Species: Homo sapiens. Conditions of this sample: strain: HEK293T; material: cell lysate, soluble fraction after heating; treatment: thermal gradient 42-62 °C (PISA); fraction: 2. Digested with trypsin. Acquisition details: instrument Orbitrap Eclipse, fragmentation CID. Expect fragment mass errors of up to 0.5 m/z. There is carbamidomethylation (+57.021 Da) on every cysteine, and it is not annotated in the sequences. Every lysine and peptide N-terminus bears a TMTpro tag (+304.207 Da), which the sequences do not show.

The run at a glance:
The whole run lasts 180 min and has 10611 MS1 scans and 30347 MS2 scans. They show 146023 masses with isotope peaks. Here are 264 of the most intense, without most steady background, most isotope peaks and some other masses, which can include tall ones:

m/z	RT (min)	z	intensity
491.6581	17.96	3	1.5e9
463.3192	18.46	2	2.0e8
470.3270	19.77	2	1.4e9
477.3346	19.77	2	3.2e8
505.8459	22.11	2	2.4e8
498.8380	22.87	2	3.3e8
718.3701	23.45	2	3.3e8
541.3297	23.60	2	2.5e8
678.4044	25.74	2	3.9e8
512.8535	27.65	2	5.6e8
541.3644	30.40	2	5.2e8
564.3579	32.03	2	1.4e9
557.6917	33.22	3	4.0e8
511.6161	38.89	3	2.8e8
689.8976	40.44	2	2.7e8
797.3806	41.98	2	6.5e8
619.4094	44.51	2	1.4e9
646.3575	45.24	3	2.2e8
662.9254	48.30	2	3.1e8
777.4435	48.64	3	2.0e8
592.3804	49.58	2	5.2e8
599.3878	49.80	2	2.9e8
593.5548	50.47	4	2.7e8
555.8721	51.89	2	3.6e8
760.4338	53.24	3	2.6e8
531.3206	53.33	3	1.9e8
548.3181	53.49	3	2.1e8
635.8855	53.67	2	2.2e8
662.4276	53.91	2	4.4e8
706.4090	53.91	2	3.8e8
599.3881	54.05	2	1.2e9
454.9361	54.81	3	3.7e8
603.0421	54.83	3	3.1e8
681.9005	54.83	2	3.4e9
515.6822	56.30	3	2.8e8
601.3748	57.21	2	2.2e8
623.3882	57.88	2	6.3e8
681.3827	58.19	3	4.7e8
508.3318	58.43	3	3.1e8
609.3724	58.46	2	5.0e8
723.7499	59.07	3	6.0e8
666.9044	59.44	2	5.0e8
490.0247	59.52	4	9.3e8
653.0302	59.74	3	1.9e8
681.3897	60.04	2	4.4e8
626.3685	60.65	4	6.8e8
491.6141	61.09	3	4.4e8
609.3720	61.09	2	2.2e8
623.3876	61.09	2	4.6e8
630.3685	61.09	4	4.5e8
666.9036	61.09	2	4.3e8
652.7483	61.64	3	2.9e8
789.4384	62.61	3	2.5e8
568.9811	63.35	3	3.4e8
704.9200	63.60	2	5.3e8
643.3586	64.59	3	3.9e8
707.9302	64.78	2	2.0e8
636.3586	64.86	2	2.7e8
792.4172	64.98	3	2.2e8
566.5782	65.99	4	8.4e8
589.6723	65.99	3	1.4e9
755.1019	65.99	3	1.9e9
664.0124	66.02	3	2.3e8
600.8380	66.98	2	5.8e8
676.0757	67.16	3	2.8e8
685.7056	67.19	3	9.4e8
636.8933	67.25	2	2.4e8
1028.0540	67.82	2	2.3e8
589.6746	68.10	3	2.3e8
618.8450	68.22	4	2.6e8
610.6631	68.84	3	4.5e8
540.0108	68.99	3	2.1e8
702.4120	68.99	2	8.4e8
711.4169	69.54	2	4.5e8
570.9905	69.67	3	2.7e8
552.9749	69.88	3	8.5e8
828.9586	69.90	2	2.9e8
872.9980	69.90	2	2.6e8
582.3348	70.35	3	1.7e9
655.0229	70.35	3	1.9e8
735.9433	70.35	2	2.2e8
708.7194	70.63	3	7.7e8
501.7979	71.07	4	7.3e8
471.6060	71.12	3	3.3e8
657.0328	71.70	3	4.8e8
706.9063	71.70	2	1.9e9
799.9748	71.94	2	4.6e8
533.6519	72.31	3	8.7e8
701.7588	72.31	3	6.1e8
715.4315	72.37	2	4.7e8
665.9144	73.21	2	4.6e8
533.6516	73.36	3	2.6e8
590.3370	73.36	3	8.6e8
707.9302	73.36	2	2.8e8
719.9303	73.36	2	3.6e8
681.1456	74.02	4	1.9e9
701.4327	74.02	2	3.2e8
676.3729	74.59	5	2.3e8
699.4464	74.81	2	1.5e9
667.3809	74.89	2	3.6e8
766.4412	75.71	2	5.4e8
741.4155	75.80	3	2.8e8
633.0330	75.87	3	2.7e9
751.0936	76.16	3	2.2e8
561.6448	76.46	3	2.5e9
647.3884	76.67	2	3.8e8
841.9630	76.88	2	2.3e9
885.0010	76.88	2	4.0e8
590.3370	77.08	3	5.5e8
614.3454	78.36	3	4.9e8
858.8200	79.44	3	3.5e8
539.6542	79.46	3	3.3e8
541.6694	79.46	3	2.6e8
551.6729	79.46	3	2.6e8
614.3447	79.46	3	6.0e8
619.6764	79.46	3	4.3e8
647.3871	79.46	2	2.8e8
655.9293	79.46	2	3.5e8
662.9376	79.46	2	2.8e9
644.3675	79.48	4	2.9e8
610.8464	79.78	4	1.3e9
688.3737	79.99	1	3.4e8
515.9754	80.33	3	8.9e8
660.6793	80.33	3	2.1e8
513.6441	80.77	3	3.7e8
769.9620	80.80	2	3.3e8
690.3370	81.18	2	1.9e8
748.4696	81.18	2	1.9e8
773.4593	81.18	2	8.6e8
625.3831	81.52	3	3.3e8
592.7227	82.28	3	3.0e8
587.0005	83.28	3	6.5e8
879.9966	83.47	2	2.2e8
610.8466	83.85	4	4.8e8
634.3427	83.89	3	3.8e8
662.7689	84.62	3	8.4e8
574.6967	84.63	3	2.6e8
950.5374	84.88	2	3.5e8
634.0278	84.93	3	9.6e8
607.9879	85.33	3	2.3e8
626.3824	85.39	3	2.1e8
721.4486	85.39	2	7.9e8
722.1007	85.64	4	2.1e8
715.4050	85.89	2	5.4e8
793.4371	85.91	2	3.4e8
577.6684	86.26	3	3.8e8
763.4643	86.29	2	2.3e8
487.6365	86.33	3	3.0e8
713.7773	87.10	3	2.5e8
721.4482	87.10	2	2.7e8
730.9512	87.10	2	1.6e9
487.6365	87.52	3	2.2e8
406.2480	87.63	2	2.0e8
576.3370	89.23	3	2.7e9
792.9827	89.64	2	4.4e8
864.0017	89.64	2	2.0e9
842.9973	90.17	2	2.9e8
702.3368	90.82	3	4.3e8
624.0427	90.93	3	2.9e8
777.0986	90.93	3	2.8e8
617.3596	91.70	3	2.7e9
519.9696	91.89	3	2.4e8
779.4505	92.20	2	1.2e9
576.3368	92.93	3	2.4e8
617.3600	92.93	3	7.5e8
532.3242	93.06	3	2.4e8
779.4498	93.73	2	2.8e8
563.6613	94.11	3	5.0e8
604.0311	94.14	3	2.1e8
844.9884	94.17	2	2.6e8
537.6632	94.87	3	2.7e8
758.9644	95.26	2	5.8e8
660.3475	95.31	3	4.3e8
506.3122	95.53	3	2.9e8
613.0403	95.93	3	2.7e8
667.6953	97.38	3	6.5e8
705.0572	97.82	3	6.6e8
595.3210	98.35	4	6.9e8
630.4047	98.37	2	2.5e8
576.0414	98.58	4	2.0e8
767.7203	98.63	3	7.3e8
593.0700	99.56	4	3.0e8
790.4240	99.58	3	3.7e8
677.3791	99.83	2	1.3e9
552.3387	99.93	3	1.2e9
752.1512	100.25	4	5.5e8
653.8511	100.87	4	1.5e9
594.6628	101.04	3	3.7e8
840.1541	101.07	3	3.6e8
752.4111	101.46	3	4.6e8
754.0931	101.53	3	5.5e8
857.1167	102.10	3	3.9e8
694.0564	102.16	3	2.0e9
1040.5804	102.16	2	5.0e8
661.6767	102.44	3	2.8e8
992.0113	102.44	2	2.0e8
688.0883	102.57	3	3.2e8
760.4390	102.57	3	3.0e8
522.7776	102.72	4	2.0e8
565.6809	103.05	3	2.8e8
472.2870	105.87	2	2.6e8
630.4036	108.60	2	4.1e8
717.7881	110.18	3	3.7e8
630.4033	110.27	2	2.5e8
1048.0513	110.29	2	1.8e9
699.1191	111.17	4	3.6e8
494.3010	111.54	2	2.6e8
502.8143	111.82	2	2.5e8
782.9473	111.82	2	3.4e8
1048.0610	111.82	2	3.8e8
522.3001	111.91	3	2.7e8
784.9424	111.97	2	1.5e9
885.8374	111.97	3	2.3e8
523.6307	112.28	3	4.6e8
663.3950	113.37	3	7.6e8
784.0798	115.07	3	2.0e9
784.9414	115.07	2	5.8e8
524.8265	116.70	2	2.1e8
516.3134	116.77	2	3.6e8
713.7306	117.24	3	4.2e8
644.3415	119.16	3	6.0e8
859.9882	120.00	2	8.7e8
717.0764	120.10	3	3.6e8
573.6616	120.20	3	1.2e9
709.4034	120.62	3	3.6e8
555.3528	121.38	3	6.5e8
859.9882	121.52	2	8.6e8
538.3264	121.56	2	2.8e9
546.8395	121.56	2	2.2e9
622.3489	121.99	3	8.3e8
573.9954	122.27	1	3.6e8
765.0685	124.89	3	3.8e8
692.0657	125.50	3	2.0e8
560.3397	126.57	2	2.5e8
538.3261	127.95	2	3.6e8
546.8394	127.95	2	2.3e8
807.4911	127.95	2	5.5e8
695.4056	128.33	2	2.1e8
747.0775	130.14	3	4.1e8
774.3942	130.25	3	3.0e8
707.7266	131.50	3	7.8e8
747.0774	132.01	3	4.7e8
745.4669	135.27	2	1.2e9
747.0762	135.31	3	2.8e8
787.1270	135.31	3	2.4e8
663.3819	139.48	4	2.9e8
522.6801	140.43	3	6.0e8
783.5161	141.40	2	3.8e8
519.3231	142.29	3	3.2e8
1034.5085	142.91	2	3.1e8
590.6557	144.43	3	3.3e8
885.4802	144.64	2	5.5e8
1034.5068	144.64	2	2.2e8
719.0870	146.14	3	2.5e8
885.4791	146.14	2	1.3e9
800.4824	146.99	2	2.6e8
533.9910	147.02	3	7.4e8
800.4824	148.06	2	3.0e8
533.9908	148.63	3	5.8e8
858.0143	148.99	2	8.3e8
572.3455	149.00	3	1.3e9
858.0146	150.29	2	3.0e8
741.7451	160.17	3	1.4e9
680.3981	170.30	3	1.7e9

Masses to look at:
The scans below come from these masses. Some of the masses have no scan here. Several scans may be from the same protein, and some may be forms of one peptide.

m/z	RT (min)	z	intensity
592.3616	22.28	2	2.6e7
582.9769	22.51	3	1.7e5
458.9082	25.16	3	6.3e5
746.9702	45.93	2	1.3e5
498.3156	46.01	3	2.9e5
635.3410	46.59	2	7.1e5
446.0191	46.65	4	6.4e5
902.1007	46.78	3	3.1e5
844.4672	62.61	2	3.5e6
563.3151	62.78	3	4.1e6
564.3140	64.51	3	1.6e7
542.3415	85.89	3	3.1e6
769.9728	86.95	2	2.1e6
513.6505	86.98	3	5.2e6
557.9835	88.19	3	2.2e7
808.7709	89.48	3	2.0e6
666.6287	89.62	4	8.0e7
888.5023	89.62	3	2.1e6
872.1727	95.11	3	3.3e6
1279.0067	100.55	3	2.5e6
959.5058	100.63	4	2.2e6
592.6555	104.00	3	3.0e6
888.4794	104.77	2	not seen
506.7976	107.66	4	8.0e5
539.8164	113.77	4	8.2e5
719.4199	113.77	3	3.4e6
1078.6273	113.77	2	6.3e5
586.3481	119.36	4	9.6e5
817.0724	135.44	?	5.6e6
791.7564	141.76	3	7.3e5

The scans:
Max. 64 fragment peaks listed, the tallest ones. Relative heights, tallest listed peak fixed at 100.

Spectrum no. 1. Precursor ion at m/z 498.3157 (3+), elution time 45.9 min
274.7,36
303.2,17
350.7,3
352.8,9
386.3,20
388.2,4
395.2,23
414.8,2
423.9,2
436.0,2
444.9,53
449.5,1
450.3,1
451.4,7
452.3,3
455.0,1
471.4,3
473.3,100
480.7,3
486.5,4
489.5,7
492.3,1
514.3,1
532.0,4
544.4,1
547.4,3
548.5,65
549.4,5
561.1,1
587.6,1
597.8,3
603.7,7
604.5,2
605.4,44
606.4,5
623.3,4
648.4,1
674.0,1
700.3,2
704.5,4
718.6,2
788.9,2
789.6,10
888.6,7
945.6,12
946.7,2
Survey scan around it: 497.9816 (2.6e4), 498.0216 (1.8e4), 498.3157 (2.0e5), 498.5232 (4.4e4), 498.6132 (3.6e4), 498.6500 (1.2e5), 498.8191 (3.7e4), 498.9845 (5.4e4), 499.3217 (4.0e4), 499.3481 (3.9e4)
Annotated peaks: 274.7 = y2++, 303.2 = y3++, 352.8 = y4++, 386.3 = b5-H2O++, 395.2 = b5++, 436.0 = b6-H2O++, 444.9 = b6++, 451.4 = y1, 452.3 = y1 isotope, 473.3 = b7++, 548.5 = y2, 549.4 = y2 isotope, 605.4 = y3, 606.4 = y3 isotope, 704.5 = y4, 718.6 = b4, 789.6 = b5, 888.6 = b6, 945.6 = b7, 946.7 = b7 isotope
Interpretation: LQATAVGPK
Estimated probability: 0.99

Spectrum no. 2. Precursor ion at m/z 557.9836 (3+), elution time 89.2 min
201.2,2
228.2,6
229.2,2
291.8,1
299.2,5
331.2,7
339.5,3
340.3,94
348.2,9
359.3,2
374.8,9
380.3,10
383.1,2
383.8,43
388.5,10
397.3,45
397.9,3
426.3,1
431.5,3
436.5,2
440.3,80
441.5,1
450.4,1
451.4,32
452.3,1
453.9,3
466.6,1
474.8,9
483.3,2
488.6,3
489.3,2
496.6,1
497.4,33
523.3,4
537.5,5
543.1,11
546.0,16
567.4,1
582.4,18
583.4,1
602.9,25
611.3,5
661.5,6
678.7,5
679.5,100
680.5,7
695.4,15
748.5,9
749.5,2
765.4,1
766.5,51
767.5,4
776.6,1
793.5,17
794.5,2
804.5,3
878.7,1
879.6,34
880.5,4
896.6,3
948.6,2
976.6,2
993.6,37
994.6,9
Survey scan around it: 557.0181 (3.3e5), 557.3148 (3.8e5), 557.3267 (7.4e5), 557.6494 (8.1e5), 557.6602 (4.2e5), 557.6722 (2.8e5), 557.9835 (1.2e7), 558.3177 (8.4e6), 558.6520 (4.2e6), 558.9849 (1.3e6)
Annotated peaks: 340.3 = y3++, 348.2 = b3++, 374.8 = b4-H2O++, 383.8 = b4++, 397.3 = y4++, 431.5 = b5-H2O++, 440.3 = b5++, 451.4 = y1, 452.3 = y1 isotope, 453.9 = y5++, 497.4 = b6++, 546.0 = b7++, 582.4 = y2, 583.4 = y2 isotope, 611.3 = b8++, 661.5 = y3-H2O, 679.5 = y3, 680.5 = y3 isotope, 695.4 = b3, 748.5 = b4-H2O, 766.5 = b4, 767.5 = b4 isotope, 793.5 = y4, 794.5 = y4 isotope, 879.6 = b5, 880.5 = b5 isotope, 993.6 = b6, 994.6 = b6 isotope
Interpretation: DFQALNPMK
Estimated probability: 0.99

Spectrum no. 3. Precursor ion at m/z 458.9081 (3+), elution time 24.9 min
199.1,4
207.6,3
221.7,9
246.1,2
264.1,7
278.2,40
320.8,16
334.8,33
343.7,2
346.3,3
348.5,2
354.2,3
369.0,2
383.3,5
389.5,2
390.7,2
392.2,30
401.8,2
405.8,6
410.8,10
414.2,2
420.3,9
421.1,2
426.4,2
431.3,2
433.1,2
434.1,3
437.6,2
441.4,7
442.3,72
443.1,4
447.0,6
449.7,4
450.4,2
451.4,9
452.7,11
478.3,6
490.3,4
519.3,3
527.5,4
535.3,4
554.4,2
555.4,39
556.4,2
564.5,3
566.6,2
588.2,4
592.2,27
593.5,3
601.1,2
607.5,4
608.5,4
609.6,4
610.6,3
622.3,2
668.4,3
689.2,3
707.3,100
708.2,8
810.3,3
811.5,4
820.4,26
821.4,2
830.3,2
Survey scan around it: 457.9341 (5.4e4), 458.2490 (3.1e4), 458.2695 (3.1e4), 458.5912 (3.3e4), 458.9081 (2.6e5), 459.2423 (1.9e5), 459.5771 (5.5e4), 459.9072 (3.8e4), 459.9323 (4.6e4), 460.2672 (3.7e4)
Annotated peaks: 221.7 = b1++, 278.2 = b2++, 334.8 = b3++, 354.2 = y6++, 392.2 = b4++, 410.8 = y7++, 420.3 = y3, 421.1 = y3 isotope, 442.3 = b1, 443.1 = b1 isotope, 478.3 = b6++, 555.4 = b2, 556.4 = b2 isotope, 592.2 = y5, 668.4 = b3, 707.3 = y6, 708.2 = y6 isotope, 820.4 = y7, 821.4 = y7 isotope
Interpretation: HLLN[+0.9840]GDNMR
Estimated probability: 0.99

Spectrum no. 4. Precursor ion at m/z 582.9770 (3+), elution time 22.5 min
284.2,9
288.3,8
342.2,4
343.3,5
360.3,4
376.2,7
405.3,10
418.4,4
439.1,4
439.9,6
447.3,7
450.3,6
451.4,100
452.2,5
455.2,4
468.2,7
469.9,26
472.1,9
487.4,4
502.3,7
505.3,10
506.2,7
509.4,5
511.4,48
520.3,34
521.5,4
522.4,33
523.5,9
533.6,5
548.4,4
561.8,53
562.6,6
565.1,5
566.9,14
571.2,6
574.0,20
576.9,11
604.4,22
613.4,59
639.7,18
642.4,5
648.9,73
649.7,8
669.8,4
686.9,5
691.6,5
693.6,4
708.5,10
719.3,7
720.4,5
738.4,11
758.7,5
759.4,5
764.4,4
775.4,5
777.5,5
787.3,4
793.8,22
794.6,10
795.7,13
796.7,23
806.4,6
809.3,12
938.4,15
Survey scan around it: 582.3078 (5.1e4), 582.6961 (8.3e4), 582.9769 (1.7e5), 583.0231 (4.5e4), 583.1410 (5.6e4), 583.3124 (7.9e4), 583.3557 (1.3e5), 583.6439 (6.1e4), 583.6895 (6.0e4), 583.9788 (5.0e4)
Annotated peaks: 405.3 = y5++ or b5++, 451.4 = y1, 452.2 = y1 isotope, 469.9 = y6++ or b6++, 511.4 = b7-H2O++, 520.3 = b7++, 522.4 = y2, 523.5 = y2 isotope, 639.7 = b10-H2O++, 648.9 = b10++, 708.5 = y4, 738.4 = b4, 809.3 = b5 or y5, 938.4 = b6 or y6
Interpretation: SMSQAETEGAK
Estimated probability: 0.99

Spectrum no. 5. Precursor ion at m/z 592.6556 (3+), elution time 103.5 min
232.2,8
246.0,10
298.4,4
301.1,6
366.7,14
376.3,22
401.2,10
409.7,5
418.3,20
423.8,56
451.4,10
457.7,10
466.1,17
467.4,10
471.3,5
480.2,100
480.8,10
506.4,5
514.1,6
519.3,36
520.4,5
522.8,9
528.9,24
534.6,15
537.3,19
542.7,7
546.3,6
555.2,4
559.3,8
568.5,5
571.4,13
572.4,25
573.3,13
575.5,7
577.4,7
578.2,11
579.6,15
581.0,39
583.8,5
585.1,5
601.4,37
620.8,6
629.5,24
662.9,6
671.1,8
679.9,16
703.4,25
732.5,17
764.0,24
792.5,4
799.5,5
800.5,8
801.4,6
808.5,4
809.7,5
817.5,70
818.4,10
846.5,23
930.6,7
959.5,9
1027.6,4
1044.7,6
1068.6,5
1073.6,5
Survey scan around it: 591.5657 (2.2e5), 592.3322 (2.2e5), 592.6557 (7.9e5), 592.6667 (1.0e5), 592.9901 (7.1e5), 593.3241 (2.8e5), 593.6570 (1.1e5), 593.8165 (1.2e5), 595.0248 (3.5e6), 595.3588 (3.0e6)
Annotated peaks: 232.2 = y2, 366.7 = b4++, 376.3 = b1, 401.2 = y3-NH3, 418.3 = y3, 423.8 = b5++, 466.1 = y8++, 471.3 = b6-H2O++, 480.2 = b6++, 519.3 = y4, 520.4 = y4 isotope, 522.8 = y9++, 537.3 = b7++, 572.4 = y5-H2O, 579.6 = y10-H2O++, 601.4 = b3, 629.5 = b9++, 671.1 = b10-H2O++, 679.9 = b10++, 703.4 = y6, 732.5 = b4, 764.0 = b11-H2O++, 792.5 = b12-H2O++, 800.5 = y7-NH3, 817.5 = y7, 818.4 = y7 isotope, 846.5 = b5, 930.6 = y8, 959.5 = b6, 1027.6 = y9-NH3, 1044.7 = y9, 1073.6 = b7
Interpretation: APQMNINIATWGR
Estimated probability: 0.99

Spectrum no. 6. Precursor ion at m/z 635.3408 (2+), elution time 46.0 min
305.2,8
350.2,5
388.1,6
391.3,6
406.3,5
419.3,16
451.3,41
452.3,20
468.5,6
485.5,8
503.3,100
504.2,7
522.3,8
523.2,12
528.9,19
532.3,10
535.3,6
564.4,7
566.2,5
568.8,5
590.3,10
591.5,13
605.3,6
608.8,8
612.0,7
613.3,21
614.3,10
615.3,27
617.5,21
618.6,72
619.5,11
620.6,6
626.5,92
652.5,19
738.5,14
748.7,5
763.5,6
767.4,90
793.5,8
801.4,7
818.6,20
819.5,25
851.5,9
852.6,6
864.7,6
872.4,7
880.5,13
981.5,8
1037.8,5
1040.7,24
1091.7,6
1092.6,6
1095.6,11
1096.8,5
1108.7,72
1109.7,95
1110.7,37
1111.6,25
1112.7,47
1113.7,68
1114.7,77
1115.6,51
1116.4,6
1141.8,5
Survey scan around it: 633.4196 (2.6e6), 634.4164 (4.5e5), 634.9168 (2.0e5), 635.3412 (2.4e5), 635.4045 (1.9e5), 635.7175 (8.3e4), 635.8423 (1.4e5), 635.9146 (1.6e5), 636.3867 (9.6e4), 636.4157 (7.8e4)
Annotated peaks: 503.3 = y4, 504.2 = y4 isotope, 523.2 = b2, 618.6 = y5, 619.5 = y5 isotope, 626.5 = prec-H2O++, 652.5 = b3, 767.4 = b4, 801.4 = y7-NH3, 818.6 = y7, 880.5 = b5, 981.5 = b6, 1095.6 = b7
Interpretation: FAEDLTNR
Estimated probability: 0.99

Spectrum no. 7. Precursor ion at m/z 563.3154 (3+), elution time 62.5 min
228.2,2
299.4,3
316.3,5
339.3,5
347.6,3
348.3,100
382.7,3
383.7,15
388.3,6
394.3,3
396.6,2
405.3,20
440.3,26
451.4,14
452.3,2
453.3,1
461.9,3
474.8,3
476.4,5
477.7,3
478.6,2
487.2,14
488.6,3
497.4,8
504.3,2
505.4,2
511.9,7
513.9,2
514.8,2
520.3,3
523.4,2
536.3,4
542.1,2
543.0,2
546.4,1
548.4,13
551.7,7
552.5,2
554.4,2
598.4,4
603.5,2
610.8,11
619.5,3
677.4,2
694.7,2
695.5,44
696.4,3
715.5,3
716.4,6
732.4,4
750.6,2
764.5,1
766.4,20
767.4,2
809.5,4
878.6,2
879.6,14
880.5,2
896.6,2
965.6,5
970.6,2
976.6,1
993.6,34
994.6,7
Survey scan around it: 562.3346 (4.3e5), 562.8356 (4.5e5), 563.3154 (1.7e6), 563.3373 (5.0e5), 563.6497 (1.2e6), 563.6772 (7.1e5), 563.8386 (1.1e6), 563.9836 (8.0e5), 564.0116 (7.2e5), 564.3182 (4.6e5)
Against scan 2, this peptide measures about 16.00 Da heavier. The peaks in common include scan 2's b4, b4++, b5, b5++ and y1. Shifted by that mass, divided by the ion's charge: that scan's b8++ to 619.5, y2 to 598.4, y3 to 695.5, y4 to 809.5, y4++ to 405.3.
Annotated peaks: 348.3 = y3++ or b3++, 383.7 = b4++, 405.3 = y4++, 440.3 = b5++, 451.4 = y1, 452.3 = y1 isotope, 461.9 = y5++, 598.4 = y2, 619.5 = b8++, 695.5 = y3, 696.4 = y3 isotope, 766.4 = b4, 767.4 = b4 isotope, 809.5 = y4, 879.6 = b5, 880.5 = b5 isotope, 993.6 = y6 or b6
Interpretation: DFQALNPM[+15.9949]K
Estimated probability: 0.99

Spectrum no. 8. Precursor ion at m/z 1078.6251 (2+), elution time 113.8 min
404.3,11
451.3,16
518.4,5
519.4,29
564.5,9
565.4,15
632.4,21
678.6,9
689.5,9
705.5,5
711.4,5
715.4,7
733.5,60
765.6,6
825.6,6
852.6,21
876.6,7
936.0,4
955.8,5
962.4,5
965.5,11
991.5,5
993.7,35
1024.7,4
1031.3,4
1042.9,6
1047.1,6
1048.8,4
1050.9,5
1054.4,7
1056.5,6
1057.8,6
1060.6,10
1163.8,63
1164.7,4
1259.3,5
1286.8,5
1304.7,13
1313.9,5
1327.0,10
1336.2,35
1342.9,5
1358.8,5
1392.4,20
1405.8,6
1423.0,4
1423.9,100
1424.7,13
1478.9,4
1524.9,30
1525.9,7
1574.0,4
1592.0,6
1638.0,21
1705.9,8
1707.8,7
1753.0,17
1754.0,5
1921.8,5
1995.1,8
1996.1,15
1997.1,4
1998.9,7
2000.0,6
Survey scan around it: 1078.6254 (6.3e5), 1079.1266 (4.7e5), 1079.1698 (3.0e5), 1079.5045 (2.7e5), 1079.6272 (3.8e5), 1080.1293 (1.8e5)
Annotated peaks: 404.3 = b1, 451.3 = y1, 519.4 = b2, 565.4 = y2, 632.4 = b3, 678.6 = y3, 705.5 = a4, 715.4 = b4-H2O, 733.5 = b4, 765.6 = y4, 852.6 = y5, 965.5 = y6, 993.7 = b6, 1048.8 = y7-H2O, 1163.8 = y8, 1164.7 = y8 isotope, 1286.8 = b9-H2O, 1304.7 = b9, 1327.0 = y9, 1405.8 = y10-H2O, 1423.9 = y10, 1424.7 = y10 isotope, 1478.9 = b11, 1524.9 = y11, 1525.9 = y11 isotope, 1574.0 = b12-H2O, 1592.0 = b12, 1638.0 = y12, 1705.9 = b13, 1753.0 = y13, 1754.0 = y13 isotope
Interpretation: VDLTPYPTISSINK
Estimated probability: 0.99

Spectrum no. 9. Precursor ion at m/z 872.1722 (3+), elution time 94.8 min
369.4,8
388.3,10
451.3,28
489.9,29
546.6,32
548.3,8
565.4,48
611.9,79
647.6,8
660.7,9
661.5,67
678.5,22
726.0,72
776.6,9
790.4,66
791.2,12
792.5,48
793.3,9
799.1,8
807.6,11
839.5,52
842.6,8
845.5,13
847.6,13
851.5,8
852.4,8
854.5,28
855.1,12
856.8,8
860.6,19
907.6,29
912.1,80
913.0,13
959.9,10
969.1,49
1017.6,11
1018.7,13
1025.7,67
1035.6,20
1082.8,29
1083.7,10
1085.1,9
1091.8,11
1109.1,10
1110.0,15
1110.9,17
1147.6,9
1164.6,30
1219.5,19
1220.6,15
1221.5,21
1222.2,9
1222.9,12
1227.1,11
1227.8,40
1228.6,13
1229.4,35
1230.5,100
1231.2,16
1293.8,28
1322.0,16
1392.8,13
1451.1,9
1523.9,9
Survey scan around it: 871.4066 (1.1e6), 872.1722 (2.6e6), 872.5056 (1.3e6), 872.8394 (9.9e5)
Annotated peaks: 369.4 = b1++, 451.3 = y1, 489.9 = b3++, 546.6 = b4++, 548.3 = y2-NH3, 565.4 = y2, 611.9 = b5++, 647.6 = y8++, 661.5 = b6++, 678.5 = y3, 726.0 = b7++, 790.4 = b8++, 792.5 = y4, 793.3 = y4 isotope, 845.5 = b9-H2O++, 854.5 = b9++, 907.6 = y5, 912.1 = b10++, 969.1 = b11++, 1017.6 = y6-H2O, 1025.7 = b12++, 1035.6 = y6, 1082.8 = b13++, 1091.8 = b4, 1147.6 = y7-NH3, 1164.6 = y7, 1222.9 = b5, 1293.8 = y8, 1322.0 = b6, 1392.8 = y9, 1523.9 = y10
Interpretation: KLQLMVEEQDNLNK
Estimated probability: 0.99

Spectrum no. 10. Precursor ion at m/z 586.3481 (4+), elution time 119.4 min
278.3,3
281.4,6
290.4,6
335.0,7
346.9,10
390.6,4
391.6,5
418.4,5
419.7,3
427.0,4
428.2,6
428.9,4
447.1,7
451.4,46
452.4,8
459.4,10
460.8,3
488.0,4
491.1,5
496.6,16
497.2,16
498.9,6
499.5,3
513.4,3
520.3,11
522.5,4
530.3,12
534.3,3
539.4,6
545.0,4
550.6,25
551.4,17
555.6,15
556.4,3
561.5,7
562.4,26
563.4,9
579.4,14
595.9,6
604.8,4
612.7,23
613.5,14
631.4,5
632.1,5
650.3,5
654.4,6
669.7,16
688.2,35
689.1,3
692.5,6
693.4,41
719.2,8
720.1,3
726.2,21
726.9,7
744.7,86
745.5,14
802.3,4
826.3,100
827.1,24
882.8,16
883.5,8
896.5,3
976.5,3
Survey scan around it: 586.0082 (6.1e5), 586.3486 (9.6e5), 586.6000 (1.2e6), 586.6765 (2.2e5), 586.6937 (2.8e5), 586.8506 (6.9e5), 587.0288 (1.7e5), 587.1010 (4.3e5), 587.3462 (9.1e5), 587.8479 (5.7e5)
Annotated peaks: 346.9 = y3++, 418.4 = b1, 451.4 = y1, 452.4 = y1 isotope, 562.4 = y2-NH3, 563.4 = y2-NH3 isotope, 579.4 = y2, 631.4 = b8++, 654.4 = b3-NH3, 669.7 = y8++, 688.2 = b9++, 692.5 = y3, 744.7 = b10++, 826.3 = b11++, 882.8 = b12++
Interpretation: IRPGFEEQILYLQK
Estimated probability: 0.99

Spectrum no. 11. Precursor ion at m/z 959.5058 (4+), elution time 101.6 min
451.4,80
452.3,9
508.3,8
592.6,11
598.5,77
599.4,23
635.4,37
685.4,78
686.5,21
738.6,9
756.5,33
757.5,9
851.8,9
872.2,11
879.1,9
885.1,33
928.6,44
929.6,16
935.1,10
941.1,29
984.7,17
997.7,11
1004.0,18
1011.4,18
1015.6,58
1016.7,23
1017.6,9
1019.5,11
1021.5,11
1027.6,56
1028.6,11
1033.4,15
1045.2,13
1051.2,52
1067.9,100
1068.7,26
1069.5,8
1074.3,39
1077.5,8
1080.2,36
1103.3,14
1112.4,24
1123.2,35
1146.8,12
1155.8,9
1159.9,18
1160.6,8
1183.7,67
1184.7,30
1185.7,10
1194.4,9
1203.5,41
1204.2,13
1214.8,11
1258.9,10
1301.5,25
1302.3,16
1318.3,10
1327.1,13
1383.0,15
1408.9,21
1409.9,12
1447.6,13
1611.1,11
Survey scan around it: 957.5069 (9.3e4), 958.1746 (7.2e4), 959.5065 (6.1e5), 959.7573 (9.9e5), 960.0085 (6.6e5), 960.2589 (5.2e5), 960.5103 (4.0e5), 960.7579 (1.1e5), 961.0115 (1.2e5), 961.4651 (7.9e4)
Annotated peaks: 451.4 = y1, 452.3 = y1 isotope, 592.6 = b9++, 598.5 = y2, 599.4 = y2 isotope, 635.4 = b3, 685.4 = y3, 686.5 = y3 isotope, 756.5 = y4, 757.5 = y4 isotope, 885.1 = y21+++, 928.6 = b6, 929.6 = b6 isotope, 941.1 = y23+++, 1011.4 = b16++, 1015.6 = b7, 1016.7 = b7 isotope, 1067.9 = b17++ or y27+++, 1159.9 = b19++, 1183.7 = b9, 1184.7 = b9 isotope, 1194.4 = b20-H2O++, 1203.5 = b20++, 1301.5 = b22++, 1327.1 = y21++, 1383.0 = b23++, 1408.9 = b11, 1409.9 = b11 isotope, 1447.6 = b24++
Interpretation: TQTPPVSPAPQPTEERLPSSPVYEDAASFK
Estimated probability: 0.99

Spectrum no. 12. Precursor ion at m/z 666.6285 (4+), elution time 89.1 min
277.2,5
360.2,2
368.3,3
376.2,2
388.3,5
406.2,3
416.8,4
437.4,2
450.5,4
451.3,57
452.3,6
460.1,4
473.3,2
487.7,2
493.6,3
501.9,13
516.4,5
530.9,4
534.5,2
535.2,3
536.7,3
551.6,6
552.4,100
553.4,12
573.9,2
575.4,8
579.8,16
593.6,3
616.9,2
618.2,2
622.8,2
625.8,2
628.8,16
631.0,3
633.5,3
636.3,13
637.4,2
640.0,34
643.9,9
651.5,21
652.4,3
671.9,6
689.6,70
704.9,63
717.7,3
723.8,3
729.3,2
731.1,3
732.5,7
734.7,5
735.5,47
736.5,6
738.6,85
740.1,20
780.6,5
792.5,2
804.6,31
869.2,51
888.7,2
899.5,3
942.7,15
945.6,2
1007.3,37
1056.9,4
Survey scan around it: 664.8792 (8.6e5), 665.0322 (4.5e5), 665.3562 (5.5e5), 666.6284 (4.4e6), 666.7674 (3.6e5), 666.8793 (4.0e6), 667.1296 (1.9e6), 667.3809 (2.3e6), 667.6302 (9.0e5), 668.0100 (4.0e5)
Annotated peaks: 451.3 = y1, 452.3 = y1 isotope, 552.4 = y2, 553.4 = y2 isotope, 593.6 = y7++, 633.5 = y3-H2O, 636.3 = b3, 637.4 = b3 isotope, 643.9 = y8++, 651.5 = y3, 652.4 = y3 isotope, 689.6 = b7++, 735.5 = b4, 736.5 = b4 isotope, 740.1 = b8++, 780.6 = y4, 804.6 = b9++, 869.2 = b10++, 942.7 = b11++, 945.6 = b6, 1007.3 = b12++
Interpretation: ESDVPLKTEEFEVTK
Estimated probability: 0.99

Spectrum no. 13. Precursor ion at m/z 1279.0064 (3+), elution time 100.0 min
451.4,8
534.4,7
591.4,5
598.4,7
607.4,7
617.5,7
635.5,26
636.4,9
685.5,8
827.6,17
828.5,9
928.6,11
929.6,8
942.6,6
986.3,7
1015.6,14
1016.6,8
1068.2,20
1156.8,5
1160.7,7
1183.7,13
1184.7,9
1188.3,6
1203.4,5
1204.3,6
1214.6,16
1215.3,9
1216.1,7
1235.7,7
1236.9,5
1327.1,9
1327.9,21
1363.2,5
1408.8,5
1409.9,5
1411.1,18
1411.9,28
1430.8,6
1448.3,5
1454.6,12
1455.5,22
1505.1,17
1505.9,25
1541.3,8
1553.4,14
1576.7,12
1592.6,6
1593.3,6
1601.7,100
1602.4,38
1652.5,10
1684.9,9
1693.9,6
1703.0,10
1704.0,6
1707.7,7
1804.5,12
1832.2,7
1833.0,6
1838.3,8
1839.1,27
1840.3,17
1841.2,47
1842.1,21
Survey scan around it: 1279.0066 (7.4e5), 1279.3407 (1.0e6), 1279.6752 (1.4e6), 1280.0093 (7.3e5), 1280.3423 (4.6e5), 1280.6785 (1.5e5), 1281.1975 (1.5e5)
Same neutral mass as scan 11, in a different charge state, but 2 min earlier. Shared peaks include scan 11's b7, b9, b11, b20++, y1, y2, y3 and y21++.
Annotated peaks: 451.4 = y1, 534.4 = b2, 598.4 = y2, 607.4 = a3, 617.5 = b3-H2O, 635.5 = b3, 636.4 = b3 isotope, 685.5 = y3, 827.6 = y5, 828.5 = y5 isotope, 928.6 = b6, 942.6 = y6, 986.3 = y15++, 1015.6 = b7, 1016.6 = b7 isotope, 1156.8 = y18-H2O++, 1183.7 = b9, 1184.7 = b9 isotope, 1203.4 = b20++, 1214.6 = y19++, 1327.1 = y21++, 1408.8 = b11, 1409.9 = b11 isotope, 1411.1 = y23++, 1430.8 = y10, 1454.6 = y24++, 1505.1 = b25++, 1505.9 = b12
Interpretation: TQTPPVSPAPQPTEERLPSSPVYEDAASFK
Estimated probability: 0.99

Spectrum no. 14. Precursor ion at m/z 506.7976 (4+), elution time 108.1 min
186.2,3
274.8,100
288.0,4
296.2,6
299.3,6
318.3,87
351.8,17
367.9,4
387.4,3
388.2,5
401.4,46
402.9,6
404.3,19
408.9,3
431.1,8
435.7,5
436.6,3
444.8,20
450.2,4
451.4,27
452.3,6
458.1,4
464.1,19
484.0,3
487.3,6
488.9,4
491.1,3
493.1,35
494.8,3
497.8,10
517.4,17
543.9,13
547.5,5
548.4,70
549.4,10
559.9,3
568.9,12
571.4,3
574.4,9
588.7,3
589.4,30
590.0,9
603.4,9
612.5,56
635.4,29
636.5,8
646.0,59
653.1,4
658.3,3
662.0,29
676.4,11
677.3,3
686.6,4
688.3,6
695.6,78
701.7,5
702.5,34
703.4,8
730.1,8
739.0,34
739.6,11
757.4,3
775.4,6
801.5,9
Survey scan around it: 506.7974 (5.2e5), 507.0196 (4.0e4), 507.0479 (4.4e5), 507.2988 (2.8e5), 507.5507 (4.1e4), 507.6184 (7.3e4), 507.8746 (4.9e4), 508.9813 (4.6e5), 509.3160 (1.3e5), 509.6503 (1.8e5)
Annotated peaks: 274.8 = y2++, 318.3 = y3++, 351.8 = b4++, 404.3 = b1, 444.8 = b6++, 451.4 = y1, 452.3 = y1 isotope, 488.9 = y6++, 517.4 = b2, 548.4 = y2, 549.4 = y2 isotope, 568.9 = y7++, 574.4 = b3, 589.4 = b8++, 603.4 = y8-H2O++, 612.5 = y8++, 635.4 = y3, 636.5 = y3 isotope, 646.0 = b9++, 662.0 = y9++, 695.6 = b10++, 702.5 = b4, 703.4 = b4 isotope, 739.0 = b11++, 801.5 = b5
Interpretation: VLGQVSCELVSPK
Estimated probability: 0.99

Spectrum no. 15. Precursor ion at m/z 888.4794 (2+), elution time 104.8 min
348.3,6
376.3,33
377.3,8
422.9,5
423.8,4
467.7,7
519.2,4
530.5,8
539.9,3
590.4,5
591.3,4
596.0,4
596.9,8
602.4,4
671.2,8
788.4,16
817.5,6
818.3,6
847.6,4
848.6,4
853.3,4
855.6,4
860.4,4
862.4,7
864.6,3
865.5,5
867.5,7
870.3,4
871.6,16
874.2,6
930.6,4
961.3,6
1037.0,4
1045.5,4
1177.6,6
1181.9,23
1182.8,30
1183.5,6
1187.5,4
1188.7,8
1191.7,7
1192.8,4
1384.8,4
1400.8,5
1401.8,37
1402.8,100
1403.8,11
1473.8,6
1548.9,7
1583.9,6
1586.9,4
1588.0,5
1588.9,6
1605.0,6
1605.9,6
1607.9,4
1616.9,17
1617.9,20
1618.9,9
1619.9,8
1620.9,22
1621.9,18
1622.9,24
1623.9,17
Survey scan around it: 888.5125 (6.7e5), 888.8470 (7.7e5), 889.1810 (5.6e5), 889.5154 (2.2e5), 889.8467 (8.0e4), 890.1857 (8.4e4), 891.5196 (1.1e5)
The same neutral mass as scan 5, in a different charge state. The peaks in common include scan 5's b1, y4, y7 and y8.
Annotated peaks: 348.3 = a1, 376.3 = b1, 377.3 = b1 isotope, 519.2 = y4, 590.4 = y5, 817.5 = y7, 930.6 = y8, 1400.8 = y12, 1583.9 = b12-H2O
Interpretation: APQMNINIATWGR
Estimated probability: 0.90

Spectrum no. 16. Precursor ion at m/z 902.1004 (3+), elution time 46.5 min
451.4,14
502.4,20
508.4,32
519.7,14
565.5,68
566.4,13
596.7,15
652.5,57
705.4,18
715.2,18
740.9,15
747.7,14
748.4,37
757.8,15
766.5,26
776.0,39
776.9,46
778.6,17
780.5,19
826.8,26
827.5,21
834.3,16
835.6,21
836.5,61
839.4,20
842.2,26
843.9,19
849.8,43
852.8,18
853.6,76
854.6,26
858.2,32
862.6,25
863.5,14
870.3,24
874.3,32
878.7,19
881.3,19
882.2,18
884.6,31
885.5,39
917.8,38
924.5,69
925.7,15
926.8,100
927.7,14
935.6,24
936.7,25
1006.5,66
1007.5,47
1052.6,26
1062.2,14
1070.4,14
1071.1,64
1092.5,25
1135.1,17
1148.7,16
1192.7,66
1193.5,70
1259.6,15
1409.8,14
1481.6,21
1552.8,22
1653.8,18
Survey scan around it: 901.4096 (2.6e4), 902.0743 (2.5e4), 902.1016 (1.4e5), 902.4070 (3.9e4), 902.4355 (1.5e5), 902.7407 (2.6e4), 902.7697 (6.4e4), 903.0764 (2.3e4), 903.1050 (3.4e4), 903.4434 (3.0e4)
Annotated peaks: 451.4 = y1, 508.4 = y2, 565.5 = y3, 566.4 = y3 isotope, 652.5 = y4, 705.4 = b4 or b10++, 740.9 = b11++, 766.5 = y5, 835.6 = y6-H2O, 836.5 = y6-NH3, 849.8 = y14++, 853.6 = y6, 854.6 = y6 isotope, 885.5 = y15++, 924.5 = y7, 925.7 = y7 isotope, 926.8 = b15++, 935.6 = b6, 1006.5 = b7, 1007.5 = b7 isotope, 1052.6 = y8, 1070.4 = b18++, 1192.7 = b8
Interpretation: NDNGTEAWGCAATQASNSGGK
Estimated probability: 0.99

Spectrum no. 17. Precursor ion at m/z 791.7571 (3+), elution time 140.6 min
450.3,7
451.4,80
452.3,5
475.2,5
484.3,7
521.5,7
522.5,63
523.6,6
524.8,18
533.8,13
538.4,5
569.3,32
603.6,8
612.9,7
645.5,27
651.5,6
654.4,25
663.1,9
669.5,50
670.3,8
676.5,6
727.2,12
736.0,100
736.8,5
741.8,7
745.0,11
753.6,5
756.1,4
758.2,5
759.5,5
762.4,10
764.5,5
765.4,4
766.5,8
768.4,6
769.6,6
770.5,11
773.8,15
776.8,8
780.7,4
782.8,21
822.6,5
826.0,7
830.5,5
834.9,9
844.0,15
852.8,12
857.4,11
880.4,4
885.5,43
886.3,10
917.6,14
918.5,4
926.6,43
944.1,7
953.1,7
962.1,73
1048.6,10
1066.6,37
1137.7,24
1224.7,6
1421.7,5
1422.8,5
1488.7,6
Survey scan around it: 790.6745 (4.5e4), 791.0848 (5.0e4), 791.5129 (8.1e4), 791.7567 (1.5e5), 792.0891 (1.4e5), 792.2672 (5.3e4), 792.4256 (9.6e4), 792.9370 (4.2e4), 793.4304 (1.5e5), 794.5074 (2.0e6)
Annotated peaks: 451.4 = y1, 452.3 = y1 isotope, 522.5 = y2, 523.6 = y2 isotope, 524.8 = y6++, 538.4 = a2, 569.3 = b8++, 612.9 = b9++, 645.5 = y9-H2O++, 651.5 = y3-H2O, 654.4 = y9++ or b10-H2O++, 669.5 = y3, 670.3 = y3 isotope, 736.0 = b11-H2O++, 745.0 = b11++, 766.5 = b4, 844.0 = b13-H2O++, 852.8 = b13++, 880.4 = b5, 885.5 = y5, 886.3 = y5 isotope, 917.6 = b14-H2O++, 926.6 = b14++, 953.1 = b15-H2O++, 962.1 = b15++, 1048.6 = y6, 1066.6 = b7, 1137.7 = b8, 1224.7 = b9, 1488.7 = b11
Interpretation: NFSINSVASTYSEFAK
Estimated probability: 0.99

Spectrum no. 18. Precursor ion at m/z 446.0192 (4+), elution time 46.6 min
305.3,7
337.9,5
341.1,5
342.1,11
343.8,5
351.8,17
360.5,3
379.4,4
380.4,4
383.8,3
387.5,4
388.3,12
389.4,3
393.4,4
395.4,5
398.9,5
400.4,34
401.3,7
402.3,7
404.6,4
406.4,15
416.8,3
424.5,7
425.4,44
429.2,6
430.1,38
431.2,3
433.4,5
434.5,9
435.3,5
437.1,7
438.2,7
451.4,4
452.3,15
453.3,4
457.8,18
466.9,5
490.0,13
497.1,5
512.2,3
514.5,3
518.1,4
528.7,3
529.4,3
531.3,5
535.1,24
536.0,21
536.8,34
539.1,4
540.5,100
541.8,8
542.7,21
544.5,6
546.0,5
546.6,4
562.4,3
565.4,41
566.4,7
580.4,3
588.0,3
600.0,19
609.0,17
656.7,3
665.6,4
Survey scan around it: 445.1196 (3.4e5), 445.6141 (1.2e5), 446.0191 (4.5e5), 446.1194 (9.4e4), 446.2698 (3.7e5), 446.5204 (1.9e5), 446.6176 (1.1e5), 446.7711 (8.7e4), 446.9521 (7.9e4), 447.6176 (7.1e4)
Annotated peaks: 351.8 = b3++, 406.4 = y7+++, 425.4 = y4++, 451.4 = y1, 452.3 = b1, 453.3 = b1 isotope, 457.8 = b5-H2O++, 490.0 = y5++, 540.5 = y6++, 565.4 = b2, 566.4 = b2 isotope, 580.4 = y2, 600.0 = y7-H2O++, 609.0 = y7++
Interpretation: FLHTEIREK
Estimated probability: 0.99

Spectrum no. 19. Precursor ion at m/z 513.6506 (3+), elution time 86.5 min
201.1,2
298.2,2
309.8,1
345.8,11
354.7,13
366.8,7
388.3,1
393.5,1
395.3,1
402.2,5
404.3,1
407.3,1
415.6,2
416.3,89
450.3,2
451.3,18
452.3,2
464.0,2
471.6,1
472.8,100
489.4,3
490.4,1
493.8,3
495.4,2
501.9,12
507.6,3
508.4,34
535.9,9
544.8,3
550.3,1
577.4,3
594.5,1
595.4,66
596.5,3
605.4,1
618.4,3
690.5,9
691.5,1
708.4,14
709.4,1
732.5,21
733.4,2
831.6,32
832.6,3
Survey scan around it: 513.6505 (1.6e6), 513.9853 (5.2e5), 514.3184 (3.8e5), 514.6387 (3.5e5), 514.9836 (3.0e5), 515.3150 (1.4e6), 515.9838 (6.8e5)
Annotated peaks: 298.2 = y3++, 345.8 = y4-H2O++, 354.7 = y4++, 366.8 = b4++, 416.3 = b5++, 451.3 = y1, 464.0 = b6-H2O++, 472.8 = b6++, 489.4 = b2, 508.4 = y2, 535.9 = b8-H2O++, 544.8 = b8++, 577.4 = y3-H2O, 595.4 = y3, 596.5 = y3 isotope, 618.4 = b3, 690.5 = y4-H2O, 691.5 = y4-H2O isotope, 708.4 = y4, 709.4 = y4 isotope, 732.5 = b4, 733.4 = b4 isotope, 831.6 = b5, 832.6 = b5 isotope
Interpretation: ALENVLSGK
Estimated probability: 0.99

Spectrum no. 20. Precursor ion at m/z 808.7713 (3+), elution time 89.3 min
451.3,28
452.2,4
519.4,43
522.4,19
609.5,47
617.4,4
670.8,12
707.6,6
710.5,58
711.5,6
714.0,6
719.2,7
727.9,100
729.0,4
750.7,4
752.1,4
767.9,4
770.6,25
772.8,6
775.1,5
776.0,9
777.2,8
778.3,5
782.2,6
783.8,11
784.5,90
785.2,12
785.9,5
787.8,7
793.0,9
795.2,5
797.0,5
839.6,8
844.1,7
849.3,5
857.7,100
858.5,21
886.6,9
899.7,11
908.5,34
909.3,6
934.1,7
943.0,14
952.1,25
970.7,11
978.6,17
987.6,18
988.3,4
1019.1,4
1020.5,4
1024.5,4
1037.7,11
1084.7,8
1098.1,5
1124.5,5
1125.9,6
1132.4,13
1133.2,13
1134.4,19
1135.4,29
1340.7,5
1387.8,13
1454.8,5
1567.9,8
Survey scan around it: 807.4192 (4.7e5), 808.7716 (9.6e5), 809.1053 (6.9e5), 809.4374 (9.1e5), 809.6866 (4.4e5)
Annotated peaks: 451.3 = y1, 452.2 = y1 isotope, 519.4 = b7++, 522.4 = y2, 609.5 = y3, 617.4 = b3, 670.8 = b10++, 710.5 = y4, 711.5 = y4 isotope, 727.9 = b11++, 752.1 = y11++, 784.5 = b12++, 839.6 = y5-H2O, 857.7 = y5, 899.7 = b14-H2O++, 908.5 = b14++, 943.0 = b15-H2O++, 952.1 = b15++, 970.7 = y6, 978.6 = b16-H2O++, 987.6 = b16++, 1020.5 = b7-NH3, 1037.7 = b7, 1084.7 = y7, 1340.7 = b10, 1387.8 = y10, 1454.8 = b11, 1567.9 = b12
Interpretation: RGVFGTDSSENIFTSAK
Estimated probability: 0.99

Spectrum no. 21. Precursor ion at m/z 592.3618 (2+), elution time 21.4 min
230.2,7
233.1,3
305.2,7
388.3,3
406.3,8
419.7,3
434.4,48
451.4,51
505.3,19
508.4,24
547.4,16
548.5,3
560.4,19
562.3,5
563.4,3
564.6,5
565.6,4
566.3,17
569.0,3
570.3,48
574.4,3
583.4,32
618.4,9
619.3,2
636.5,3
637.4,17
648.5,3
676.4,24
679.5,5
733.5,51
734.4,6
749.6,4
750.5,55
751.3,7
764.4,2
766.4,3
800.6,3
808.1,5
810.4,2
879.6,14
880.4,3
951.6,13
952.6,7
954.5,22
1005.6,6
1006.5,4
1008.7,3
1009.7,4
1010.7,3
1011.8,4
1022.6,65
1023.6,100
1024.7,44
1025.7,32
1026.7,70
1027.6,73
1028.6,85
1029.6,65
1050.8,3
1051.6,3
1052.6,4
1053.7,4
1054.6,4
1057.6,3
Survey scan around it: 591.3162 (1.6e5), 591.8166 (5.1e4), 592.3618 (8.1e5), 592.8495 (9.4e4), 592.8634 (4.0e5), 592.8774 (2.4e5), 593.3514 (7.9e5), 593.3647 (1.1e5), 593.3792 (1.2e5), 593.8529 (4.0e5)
Annotated peaks: nothing assigned
Interpretation: unidentified

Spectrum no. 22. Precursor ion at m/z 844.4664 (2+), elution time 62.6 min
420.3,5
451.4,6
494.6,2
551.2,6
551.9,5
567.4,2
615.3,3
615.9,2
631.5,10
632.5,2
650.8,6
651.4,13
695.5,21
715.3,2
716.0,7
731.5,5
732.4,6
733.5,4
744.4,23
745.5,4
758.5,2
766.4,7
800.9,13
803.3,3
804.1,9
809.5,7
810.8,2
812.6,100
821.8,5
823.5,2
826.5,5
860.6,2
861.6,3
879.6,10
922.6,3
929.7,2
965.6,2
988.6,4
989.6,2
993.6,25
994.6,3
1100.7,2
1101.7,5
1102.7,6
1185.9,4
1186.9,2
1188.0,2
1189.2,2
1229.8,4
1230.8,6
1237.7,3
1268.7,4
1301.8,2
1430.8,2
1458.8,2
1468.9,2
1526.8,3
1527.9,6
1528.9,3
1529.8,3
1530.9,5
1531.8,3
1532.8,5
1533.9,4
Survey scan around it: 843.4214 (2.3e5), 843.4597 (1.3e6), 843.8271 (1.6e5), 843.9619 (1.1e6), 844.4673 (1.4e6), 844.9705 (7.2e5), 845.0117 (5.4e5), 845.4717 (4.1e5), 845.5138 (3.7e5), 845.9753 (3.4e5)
The same neutral mass as scan 7, in a different charge state and at about the same time. The peaks in common include scan 7's b4, b5, y1 and y4.
Annotated peaks: 420.3 = b1, 451.4 = y1, 567.4 = b2, 695.5 = b3 or y3, 766.4 = b4, 809.5 = y4, 861.6 = b5-H2O, 879.6 = b5, 922.6 = y5, 965.6 = a6, 993.6 = y6 or b6, 1237.7 = b8, 1268.7 = y8
Interpretation: DFQALNPM[+15.9949]K
Estimated probability: 0.98

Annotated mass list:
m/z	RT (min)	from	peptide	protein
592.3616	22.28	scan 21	not assigned	-
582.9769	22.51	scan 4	SMSQAETEGAK	GCC2
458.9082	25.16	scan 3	HLLN[+0.9840]GDNMR	PITRM1
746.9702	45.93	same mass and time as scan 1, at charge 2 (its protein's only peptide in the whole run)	LQATAVGPK	APBB1 (rests on one peptide)
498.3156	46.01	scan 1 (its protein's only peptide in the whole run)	LQATAVGPK	APBB1 (rests on one peptide)
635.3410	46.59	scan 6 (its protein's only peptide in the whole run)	FAEDLTNR	WASHC4 (rests on one peptide)
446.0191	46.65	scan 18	FLHTEIREK	PITRM1
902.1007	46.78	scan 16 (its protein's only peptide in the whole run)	NDNGTEAWGCAATQASNSGGK	TNRC6C (rests on one peptide)
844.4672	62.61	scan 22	DFQALNPM[+15.9949]K	GSTZ1
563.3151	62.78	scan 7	DFQALNPM[+15.9949]K	GSTZ1
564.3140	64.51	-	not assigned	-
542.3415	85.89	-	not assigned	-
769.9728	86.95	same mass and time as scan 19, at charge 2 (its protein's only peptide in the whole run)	ALENVLSGK	NDUFA2 (rests on one peptide)
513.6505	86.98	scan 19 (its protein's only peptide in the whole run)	ALENVLSGK	NDUFA2 (rests on one peptide)
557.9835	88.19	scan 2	DFQALNPMK	GSTZ1
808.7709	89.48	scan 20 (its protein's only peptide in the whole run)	RGVFGTDSSENIFTSAK	IFTAP (rests on one peptide)
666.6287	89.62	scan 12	ESDVPLKTEEFEVTK	MYDGF
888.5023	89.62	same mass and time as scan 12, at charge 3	ESDVPLKTEEFEVTK	MYDGF
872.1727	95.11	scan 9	KLQLMVEEQDNLNK	GCC2
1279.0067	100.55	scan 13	TQTPPVSPAPQPTEERLPSSPVYEDAASFK	CTTN
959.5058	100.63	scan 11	TQTPPVSPAPQPTEERLPSSPVYEDAASFK	CTTN
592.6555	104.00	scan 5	APQMNINIATWGR	PKN2
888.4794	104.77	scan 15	APQMNINIATWGR	PKN2
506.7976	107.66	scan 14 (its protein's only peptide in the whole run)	VLGQVSCELVSPK	EXOSC9 (rests on one peptide)
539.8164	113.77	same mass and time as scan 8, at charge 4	VDLTPYPTISSINK	GSTZ1
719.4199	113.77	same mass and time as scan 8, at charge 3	VDLTPYPTISSINK	GSTZ1
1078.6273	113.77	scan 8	VDLTPYPTISSINK	GSTZ1
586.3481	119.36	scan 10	IRPGFEEQILYLQK	GCC2
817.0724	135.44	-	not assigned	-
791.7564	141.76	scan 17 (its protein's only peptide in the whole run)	NFSINSVASTYSEFAK	PRC1 (rests on one peptide)

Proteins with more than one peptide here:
- Scans 2, 7, 8 and 22: 2 peptides of Maleylacetoacetate isomerase (GSTZ1, O43708). These scans cover residues 49-57 and 178-191 of its 216 residues.
- Scans 3 and 18: 2 peptides of Presequence protease, mitochondrial (PITRM1, Q5JRX3). These scans cover residues 771-779 and 894-902 of its 1037 residues.
- Scans 4, 9 and 10: 3 peptides of GRIP and coiled-coil domain-containing protein 2 (GCC2, Q8IWJ2). These scans cover residues 190-203, 730-743 and 1338-1348 of its 1684 residues.